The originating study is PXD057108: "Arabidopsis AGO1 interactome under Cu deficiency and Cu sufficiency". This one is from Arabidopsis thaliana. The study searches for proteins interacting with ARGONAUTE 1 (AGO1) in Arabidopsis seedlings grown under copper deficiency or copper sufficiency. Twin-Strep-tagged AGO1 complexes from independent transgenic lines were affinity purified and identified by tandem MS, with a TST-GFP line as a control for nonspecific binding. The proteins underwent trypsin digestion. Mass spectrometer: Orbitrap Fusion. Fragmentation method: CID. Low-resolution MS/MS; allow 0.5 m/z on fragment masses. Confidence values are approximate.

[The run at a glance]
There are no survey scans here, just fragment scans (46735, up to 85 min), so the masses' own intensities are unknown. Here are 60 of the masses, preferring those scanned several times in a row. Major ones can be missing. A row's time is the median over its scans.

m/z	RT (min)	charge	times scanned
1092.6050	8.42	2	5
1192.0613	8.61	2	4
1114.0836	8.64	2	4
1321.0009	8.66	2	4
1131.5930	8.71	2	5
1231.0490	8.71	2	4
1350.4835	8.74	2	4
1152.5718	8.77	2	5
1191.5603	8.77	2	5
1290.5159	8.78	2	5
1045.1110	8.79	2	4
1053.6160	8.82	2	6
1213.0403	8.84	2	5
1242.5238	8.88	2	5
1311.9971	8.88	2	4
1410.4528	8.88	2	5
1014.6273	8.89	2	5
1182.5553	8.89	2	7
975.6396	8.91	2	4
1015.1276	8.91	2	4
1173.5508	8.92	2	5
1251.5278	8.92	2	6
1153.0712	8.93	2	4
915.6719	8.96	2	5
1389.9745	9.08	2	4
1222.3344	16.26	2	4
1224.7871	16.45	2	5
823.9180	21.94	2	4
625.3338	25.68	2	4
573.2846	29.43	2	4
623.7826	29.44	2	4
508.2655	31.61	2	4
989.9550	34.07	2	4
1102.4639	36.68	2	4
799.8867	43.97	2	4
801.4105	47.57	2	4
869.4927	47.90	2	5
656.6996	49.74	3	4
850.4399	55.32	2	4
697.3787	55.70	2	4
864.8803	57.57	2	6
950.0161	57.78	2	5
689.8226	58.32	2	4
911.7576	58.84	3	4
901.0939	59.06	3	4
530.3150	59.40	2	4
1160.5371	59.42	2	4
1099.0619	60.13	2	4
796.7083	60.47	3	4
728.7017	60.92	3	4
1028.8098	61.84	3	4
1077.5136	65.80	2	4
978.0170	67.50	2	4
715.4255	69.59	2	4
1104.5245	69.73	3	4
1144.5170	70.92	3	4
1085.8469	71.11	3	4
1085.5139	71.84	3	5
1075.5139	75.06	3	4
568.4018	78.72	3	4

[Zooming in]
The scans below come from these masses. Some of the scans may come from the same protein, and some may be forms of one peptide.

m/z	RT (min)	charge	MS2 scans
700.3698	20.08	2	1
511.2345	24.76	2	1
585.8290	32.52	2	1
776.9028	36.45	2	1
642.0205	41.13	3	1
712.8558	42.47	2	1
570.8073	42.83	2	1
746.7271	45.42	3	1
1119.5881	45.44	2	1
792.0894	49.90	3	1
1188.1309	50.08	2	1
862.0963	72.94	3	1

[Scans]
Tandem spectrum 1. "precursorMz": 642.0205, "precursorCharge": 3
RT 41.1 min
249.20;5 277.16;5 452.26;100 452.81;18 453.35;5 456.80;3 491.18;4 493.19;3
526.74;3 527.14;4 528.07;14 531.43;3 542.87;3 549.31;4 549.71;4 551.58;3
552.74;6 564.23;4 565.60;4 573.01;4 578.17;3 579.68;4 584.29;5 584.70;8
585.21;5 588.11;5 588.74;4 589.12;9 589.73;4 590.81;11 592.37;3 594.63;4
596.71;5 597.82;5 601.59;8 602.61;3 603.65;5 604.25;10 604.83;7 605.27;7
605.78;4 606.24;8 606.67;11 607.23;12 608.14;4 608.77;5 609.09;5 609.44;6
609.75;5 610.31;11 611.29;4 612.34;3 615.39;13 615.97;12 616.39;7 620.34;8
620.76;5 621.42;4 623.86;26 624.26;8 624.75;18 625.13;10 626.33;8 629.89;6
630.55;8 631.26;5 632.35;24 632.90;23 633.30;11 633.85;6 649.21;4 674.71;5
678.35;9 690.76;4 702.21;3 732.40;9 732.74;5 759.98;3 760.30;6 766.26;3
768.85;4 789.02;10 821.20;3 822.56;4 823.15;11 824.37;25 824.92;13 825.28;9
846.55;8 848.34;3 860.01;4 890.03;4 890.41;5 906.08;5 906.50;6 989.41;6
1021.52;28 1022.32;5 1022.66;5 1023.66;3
Ions assigned: 607.23 is y5 | 678.35 is y6 +A | 452.26 is y8++ +PK | 732.40 is y13++ | 789.02 is y14++ +I | 824.37 is y15++ +A | 277.16 is b2 +IY | 906.50 is b8 | 1021.52 is b9 +D | 623.86 is b11++ +PK | 608.14 is y5 isotope | 1022.32 is b9 isotope
Suggested sequence: IYAIDTKTDPKAPSLYK
Est. probability: 0.99

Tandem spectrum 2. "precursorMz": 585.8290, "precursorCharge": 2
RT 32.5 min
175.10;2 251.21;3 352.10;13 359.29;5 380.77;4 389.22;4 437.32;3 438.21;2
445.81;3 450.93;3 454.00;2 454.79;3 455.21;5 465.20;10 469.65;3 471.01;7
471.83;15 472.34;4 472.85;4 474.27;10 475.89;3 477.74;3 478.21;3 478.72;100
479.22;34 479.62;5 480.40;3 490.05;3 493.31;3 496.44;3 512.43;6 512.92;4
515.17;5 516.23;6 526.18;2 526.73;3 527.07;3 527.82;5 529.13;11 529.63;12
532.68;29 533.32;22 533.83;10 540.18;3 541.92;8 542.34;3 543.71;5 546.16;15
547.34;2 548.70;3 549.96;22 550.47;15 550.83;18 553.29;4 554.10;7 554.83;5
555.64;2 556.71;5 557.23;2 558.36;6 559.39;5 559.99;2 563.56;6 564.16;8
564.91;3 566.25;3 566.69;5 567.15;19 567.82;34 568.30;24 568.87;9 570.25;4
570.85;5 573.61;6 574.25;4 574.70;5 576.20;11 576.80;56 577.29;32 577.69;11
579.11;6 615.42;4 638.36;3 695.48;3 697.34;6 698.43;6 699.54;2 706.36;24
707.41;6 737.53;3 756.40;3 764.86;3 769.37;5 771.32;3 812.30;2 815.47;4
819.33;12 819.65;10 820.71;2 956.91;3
Ions assigned: 175.10 is y1 +R | 389.22 is y3 +IT | 577.29 is y5 +TS | 706.36 is y6 +E | 819.33 is y7 +L | 478.72 is y8++ +H | 529.63 is y9++ +T | 352.10 is b3 +LTH | 465.20 is b4 +L | 695.48 is b6 +ET | 576.20 is b5-H2O | 437.32 is a4 | 576.80 is precursor-H2O++ | 707.41 is y6 isotope
Suggested sequence: LTHLETSITR
Est. probability: 0.99

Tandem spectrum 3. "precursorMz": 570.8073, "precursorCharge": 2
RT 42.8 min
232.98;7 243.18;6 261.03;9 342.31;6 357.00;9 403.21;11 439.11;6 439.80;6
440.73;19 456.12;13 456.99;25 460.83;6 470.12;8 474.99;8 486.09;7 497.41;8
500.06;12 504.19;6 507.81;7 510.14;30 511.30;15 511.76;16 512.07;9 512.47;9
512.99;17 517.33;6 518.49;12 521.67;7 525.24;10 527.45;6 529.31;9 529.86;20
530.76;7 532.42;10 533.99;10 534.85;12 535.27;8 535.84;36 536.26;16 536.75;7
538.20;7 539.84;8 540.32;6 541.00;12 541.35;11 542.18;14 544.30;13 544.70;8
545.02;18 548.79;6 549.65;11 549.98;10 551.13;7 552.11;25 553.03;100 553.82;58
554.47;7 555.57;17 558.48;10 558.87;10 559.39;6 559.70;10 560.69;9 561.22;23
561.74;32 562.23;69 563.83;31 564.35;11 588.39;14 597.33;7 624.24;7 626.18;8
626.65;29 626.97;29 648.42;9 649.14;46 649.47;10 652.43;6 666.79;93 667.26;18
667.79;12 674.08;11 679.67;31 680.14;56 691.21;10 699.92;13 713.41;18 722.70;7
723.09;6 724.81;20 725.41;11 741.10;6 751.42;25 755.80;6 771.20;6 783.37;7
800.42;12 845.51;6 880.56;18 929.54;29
Ions assigned: 588.39 is y5 | 751.42 is y6 +Y | 880.56 is y7 +E | 497.41 is y8++ +L | 261.03 is b2 +FL | 342.31 is y3-H2O | 243.18 is b2-H2O | 535.27 is b4-H2O | 648.42 is b5-H2O | 562.23 is precursor-H2O++
Suggested sequence: FLEYLDKGR
Est. probability: 0.95

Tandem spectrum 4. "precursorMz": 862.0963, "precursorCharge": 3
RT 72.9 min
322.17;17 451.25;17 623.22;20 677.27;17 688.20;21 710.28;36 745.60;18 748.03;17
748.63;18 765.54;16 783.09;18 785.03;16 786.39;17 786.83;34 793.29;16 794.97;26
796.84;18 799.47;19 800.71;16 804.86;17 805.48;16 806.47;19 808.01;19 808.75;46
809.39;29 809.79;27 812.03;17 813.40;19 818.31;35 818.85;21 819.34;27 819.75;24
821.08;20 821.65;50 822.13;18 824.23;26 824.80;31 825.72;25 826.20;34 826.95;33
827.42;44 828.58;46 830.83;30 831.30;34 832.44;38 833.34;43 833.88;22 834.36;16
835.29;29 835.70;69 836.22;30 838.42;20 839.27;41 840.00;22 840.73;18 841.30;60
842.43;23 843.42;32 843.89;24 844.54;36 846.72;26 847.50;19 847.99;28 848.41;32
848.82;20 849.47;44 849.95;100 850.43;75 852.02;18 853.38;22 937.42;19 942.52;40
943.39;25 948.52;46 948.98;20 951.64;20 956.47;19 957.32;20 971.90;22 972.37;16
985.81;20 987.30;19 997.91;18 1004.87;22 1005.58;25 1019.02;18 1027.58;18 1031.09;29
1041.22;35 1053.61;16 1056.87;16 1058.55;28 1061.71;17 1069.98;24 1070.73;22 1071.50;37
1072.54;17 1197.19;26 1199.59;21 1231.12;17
Ions assigned: 322.17 is y2 +FR | 451.25 is y3 +E | 623.22 is y5 +GD | 710.28 is y6 +S | 841.30 is y7 +M | 942.52 is y8 +T | 1071.50 is y9 +E | 1199.59 is y10 +K | 948.52 is y16++ | 688.20 is b6 | 821.65 is b14++ | 937.42 is b16++ +TM | 842.43 is y7 isotope | 943.39 is y8 isotope | 1072.54 is y9 isotope
Suggested sequence: EAMDKIVEILLEKETMSGDEFR picked at isotope +1
Est. probability: 0.99

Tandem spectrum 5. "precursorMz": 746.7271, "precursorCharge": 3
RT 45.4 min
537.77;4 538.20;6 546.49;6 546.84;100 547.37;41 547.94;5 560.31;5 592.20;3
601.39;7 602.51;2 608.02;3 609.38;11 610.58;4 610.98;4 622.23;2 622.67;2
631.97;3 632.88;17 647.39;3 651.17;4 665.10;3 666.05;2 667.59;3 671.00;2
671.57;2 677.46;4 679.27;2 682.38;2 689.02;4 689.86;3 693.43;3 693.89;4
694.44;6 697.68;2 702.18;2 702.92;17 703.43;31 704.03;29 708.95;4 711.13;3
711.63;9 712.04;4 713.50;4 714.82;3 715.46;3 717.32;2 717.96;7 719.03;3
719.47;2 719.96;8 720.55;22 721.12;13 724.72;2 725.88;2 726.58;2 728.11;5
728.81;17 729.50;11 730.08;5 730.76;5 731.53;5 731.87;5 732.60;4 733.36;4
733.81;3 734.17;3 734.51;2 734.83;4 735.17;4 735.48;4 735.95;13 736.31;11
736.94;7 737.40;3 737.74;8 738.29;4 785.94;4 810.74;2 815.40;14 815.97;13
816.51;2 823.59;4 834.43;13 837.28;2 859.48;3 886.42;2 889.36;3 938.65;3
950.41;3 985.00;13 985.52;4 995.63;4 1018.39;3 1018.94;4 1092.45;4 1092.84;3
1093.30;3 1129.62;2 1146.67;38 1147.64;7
Ions assigned: 601.39 is y6 | 995.63 is y10 | 546.84 is y11++ +P | 702.92 is y14++ +PSQ | 815.40 is y16++ +PQ | 985.00 is y19++ +PNQ | 609.38 is b6 | 834.43 is b8 +PQ | 1146.67 is b11 +PSQ | 602.51 is y6 isotope | 610.58 is b6 isotope | 1147.64 is b11 isotope
Suggested sequence: VGIPNQPQPSQPPSPIPANGSR
Est. probability: 0.90

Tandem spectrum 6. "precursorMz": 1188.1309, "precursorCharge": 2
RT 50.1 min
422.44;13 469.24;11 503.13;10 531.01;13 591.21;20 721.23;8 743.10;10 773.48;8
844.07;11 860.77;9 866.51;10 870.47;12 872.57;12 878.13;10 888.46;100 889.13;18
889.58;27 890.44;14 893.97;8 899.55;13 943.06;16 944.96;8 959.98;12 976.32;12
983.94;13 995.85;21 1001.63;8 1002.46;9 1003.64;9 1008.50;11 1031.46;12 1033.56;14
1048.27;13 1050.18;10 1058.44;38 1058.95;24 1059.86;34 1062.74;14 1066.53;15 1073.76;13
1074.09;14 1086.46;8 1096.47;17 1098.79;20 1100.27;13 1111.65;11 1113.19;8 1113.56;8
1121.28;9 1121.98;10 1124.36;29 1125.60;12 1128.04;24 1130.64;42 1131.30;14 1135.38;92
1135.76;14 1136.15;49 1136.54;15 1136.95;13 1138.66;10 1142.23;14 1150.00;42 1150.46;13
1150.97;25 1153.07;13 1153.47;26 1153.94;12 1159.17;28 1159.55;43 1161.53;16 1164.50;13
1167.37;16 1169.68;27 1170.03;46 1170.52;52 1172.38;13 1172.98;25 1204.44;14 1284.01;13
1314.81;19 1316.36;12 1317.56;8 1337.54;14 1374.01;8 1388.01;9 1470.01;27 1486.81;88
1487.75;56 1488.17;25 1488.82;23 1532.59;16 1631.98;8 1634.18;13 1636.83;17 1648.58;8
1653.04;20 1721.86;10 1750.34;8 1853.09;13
Ions assigned: 591.21 is y6 | 888.46 is y9 +PSL | 1001.63 is y10 +I | 1058.44 is y11 +G | 1131.30 is y22++ | 469.24 is b4 | 976.32 is b9 | 1486.81 is b14 | 773.48 is y8-H2O | 870.47 is y9-H2O | 1853.09 is b18-H2O | 1487.75 is b14 isotope
Suggested sequence: LQQVQQGHGNLLGIPSLSGGNEK picked at isotope +1
Est. probability: 0.65
Competing matches: something else (confidence 0.35)

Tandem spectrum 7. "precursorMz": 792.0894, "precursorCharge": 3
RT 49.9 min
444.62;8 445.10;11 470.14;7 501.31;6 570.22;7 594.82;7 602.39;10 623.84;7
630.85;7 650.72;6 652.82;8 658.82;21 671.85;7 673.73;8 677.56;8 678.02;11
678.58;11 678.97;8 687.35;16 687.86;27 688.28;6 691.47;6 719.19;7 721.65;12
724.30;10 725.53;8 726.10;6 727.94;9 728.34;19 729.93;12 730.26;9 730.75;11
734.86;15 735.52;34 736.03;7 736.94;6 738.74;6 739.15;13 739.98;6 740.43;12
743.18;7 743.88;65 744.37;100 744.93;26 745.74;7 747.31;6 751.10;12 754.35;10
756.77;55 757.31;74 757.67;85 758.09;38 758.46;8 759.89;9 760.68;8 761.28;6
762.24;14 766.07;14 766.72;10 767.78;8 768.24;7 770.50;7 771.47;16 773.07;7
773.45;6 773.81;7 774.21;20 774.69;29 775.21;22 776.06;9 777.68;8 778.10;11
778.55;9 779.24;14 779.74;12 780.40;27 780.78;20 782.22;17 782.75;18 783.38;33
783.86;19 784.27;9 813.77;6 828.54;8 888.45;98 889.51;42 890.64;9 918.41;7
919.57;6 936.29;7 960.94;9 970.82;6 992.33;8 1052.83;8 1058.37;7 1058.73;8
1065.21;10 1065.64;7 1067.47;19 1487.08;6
Ions assigned: 888.45 is y9 | 501.31 is y10++ +I | 728.34 is y15++ | 1067.47 is y21++ | 602.39 is b11++ | 658.82 is b12++ +L | 687.86 is b13++ +G | 744.37 is b14++ +I | 936.29 is b18++ | 773.45 is y8-H2O | 678.58 is b13-H2O++ | 783.38 is b15-H2O++
Suggested sequence: LQQVQQGHGNLLGIPSLSGGNEK
Est. probability: 0.90

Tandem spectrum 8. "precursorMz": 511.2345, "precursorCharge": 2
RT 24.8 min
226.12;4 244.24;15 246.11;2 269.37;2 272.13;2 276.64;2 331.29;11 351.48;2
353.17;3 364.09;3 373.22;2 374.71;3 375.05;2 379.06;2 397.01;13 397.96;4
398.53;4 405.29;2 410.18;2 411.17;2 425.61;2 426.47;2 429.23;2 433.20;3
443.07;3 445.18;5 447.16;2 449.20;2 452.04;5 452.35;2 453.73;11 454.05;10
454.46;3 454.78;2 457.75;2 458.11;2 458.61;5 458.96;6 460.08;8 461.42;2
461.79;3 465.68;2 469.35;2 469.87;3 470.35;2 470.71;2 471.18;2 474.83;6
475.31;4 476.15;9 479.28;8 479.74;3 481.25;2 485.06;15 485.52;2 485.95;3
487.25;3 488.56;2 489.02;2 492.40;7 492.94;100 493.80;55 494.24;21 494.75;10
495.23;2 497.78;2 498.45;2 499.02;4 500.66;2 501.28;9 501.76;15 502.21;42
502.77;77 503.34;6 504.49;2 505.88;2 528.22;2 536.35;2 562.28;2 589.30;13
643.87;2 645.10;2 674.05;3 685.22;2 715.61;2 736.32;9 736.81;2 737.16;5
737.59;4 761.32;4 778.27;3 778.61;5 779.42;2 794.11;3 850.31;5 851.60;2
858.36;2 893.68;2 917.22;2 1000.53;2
Ions assigned: 244.24 is y2 +PK | 331.29 is y3 +S | 589.30 is y5 +EE | 736.32 is y6 +F | 850.31 is y7 +N | 454.05 is y8++ +G | 433.20 is b4 | 562.28 is b5 +E | 778.27 is b7 +ES | 226.12 is y2-H2O | 761.32 is b7-NH3 | 858.36 is b8-NH3 | 502.21 is precursor-H2O++
Suggested sequence: NGNFEESPK
Est. probability: 0.99

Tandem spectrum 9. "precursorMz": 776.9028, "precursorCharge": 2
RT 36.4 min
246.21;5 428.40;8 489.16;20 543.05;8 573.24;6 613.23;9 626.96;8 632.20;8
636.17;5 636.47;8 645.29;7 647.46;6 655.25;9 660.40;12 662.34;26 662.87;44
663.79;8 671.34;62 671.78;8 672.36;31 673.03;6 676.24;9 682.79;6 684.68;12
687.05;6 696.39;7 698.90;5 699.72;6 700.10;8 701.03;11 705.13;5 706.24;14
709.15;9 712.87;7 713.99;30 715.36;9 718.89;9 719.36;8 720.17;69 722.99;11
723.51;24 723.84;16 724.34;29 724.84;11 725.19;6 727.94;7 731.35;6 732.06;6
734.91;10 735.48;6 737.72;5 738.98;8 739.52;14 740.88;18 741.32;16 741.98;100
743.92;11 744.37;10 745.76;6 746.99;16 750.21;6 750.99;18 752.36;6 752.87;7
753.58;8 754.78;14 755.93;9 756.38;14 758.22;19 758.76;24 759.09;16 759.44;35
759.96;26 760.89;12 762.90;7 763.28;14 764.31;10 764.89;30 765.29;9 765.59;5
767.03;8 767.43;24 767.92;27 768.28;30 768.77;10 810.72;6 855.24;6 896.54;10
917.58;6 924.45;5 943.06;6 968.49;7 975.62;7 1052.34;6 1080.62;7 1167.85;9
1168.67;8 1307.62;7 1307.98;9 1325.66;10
Ions assigned: 246.21 is y2 +AR | 573.24 is y5 +LVD | 660.40 is y6 +S | 917.58 is y8 +EQ | 1080.62 is y9 +Y | 1325.66 is y12 +SAS | 712.87 is y13++ +V | 636.47 is b6 | 767.92 is precursor-H2O++
Suggested sequence: KVSASYEQSLVDAR
Est. probability: 0.90

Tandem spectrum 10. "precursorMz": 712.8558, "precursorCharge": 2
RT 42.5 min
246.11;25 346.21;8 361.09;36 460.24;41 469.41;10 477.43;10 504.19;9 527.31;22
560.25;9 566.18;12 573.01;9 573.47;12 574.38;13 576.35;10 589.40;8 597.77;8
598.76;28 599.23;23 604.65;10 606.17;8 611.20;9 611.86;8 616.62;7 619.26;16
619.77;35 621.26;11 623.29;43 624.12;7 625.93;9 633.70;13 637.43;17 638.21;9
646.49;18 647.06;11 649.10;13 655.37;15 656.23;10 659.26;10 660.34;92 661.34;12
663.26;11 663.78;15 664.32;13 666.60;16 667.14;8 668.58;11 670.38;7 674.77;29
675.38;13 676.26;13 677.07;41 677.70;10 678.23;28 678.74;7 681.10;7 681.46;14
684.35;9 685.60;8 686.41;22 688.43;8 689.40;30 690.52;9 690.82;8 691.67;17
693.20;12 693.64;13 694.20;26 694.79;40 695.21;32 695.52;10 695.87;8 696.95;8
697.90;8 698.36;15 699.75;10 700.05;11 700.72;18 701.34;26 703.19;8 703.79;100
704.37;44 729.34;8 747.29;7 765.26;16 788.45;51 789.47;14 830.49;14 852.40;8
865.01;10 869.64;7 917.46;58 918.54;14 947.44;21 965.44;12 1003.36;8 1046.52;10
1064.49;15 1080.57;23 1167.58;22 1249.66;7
Compared with scan 9, the neutral mass is about 128.09 Da lighter. Recurring here: scan 9's y2, y5, y6, y8 and y9.
Ions assigned: 246.11 is y2 +AR | 361.09 is y3 +D | 460.24 is y4 +V | 573.47 is y5 +L | 660.34 is y6 +S | 788.45 is y7 +Q | 917.46 is y8 +E | 1080.57 is y9 +Y | 1167.58 is y10 +S | 619.77 is y11++ +A | 663.26 is y12++ +S | 765.26 is b7 | 852.40 is b8 +S | 965.44 is b9 +L | 1064.49 is b10 +V | 619.26 is b6-H2O | 747.29 is b7-H2O | 947.44 is b9-H2O | 1046.52 is b10-H2O | 703.79 is precursor-H2O++ | 661.34 is y6 isotope | 789.47 is y7 isotope | 918.54 is y8 isotope
Suggested sequence: VSASYEQSLVDAR
Est. probability: 0.99

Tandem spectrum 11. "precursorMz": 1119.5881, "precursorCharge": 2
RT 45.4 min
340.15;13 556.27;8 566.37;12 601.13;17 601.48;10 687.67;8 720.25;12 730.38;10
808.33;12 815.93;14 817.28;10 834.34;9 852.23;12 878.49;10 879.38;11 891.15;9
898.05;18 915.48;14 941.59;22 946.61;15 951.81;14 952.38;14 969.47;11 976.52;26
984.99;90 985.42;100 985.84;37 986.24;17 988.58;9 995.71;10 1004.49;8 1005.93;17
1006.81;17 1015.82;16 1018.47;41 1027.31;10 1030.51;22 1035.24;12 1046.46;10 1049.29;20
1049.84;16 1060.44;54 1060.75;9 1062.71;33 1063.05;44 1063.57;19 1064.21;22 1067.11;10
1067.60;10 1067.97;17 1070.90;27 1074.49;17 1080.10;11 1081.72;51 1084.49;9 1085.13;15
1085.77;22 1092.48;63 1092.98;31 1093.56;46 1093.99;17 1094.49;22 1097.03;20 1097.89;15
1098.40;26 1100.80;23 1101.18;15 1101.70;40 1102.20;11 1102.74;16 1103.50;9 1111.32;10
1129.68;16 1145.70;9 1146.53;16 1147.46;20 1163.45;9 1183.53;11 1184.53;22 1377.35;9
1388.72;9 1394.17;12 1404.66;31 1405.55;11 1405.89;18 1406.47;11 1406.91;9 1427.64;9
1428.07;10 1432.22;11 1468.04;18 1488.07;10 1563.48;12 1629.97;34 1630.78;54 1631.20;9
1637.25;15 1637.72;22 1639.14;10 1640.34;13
The same neutral mass as scan 5, at another charge and at about the same time. The peaks in common include scan 5's b8, b11, y6 and y19++.
Ions assigned: 601.13 is y6 | 1092.48 is y11 | 1404.66 is y14 +PSQ | 1629.97 is y16 +PQ | 879.38 is y17++ +Q | 985.42 is y19++ +PN | 834.34 is b8 | 1018.47 is b10 +PS | 1146.53 is b11 +Q | 1427.64 is b14 +PPS | 1637.72 is b16 +PI | 1074.49 is y11-H2O | 817.28 is b8-NH3 | 1405.55 is y14 isotope
Suggested sequence: VGIPNQPQPSQPPSPIPANGSR
Est. probability: 0.90

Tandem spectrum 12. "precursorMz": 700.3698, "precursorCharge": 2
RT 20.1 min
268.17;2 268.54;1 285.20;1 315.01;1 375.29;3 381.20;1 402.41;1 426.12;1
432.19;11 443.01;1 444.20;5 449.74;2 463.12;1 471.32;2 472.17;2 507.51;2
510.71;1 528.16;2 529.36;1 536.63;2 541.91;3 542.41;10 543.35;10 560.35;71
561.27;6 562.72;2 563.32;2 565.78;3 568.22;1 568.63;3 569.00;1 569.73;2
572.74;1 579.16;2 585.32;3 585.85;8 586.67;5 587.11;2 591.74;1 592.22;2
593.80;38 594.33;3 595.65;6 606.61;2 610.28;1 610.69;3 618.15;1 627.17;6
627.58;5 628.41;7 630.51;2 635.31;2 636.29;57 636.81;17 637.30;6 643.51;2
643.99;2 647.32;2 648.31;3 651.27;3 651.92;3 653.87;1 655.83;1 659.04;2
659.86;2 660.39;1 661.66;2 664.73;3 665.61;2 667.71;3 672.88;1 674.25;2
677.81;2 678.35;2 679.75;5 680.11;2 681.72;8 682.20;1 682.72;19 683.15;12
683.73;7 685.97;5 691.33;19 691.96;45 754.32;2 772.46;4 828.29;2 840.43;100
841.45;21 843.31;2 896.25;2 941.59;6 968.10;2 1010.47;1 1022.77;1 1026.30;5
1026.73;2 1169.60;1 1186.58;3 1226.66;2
Ions assigned: 432.19 is y3 +REK | 560.35 is y4 +Q | 772.46 is y6 +PD | 843.31 is y7 +A | 1186.58 is y10 +TEI | 593.80 is y10++ | 444.20 is b4 | 628.41 is b6 +IA | 840.43 is b8 +PD | 542.41 is y4-H2O | 691.33 is precursor-H2O++ | 561.27 is y4 isotope | 841.45 is b8 isotope
Suggested sequence: GRTEIAPDQREK
Est. probability: 0.99

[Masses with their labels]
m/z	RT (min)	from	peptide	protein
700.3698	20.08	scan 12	GRTEIAPDQREK	Similarity to transcription regulator (Q9FK48)
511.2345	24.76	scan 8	NGNFEESPK	ATHA2-1
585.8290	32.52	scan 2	LTHLETSITR	Similarity to transcription regulator (Q9FK48)
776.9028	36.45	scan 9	KVSASYEQSLVDAR	Similarity to transcription regulator (Q9FK48)
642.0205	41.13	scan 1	IYAIDTKTDPKAPSLYK	SBP2
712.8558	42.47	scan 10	VSASYEQSLVDAR	Similarity to transcription regulator (Q9FK48)
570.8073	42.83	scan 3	FLEYLDKGR	FTSH8
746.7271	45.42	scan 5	VGIPNQPQPSQPPSPIPANGSR	Similarity to transcription regulator (Q9FK48)
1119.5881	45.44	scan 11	VGIPNQPQPSQPPSPIPANGSR	Similarity to transcription regulator (Q9FK48)
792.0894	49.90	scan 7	LQQVQQGHGNLLGIPSLSGGNEK	Similarity to transcription regulator (Q9FK48)
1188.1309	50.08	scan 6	LQQVQQGHGNLLGIPSLSGGNEK picked at isotope +1 (uncertain)	Similarity to transcription regulator (Q9FK48), if the peptide is right
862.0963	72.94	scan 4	EAMDKIVEILLEKETMSGDEFR picked at isotope +1	FTSH8

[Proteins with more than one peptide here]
- Scans 2, 5, 7, 9, 10, 11 and 12: 6 peptides of Similarity to transcription regulator (Q9FK48). These scans cover residues 75-88, 168-177, 384-405, 490-501 and 506-528 of its 889 residues. Scan 6 may belong here too.
- Scans 3 and 4: 2 peptides of ATP-dependent zinc metalloprotease FTSH 8, chloroplastic (FTSH8, Q8W585). These scans cover residues 90-98 and 635-656 of its 685 residues.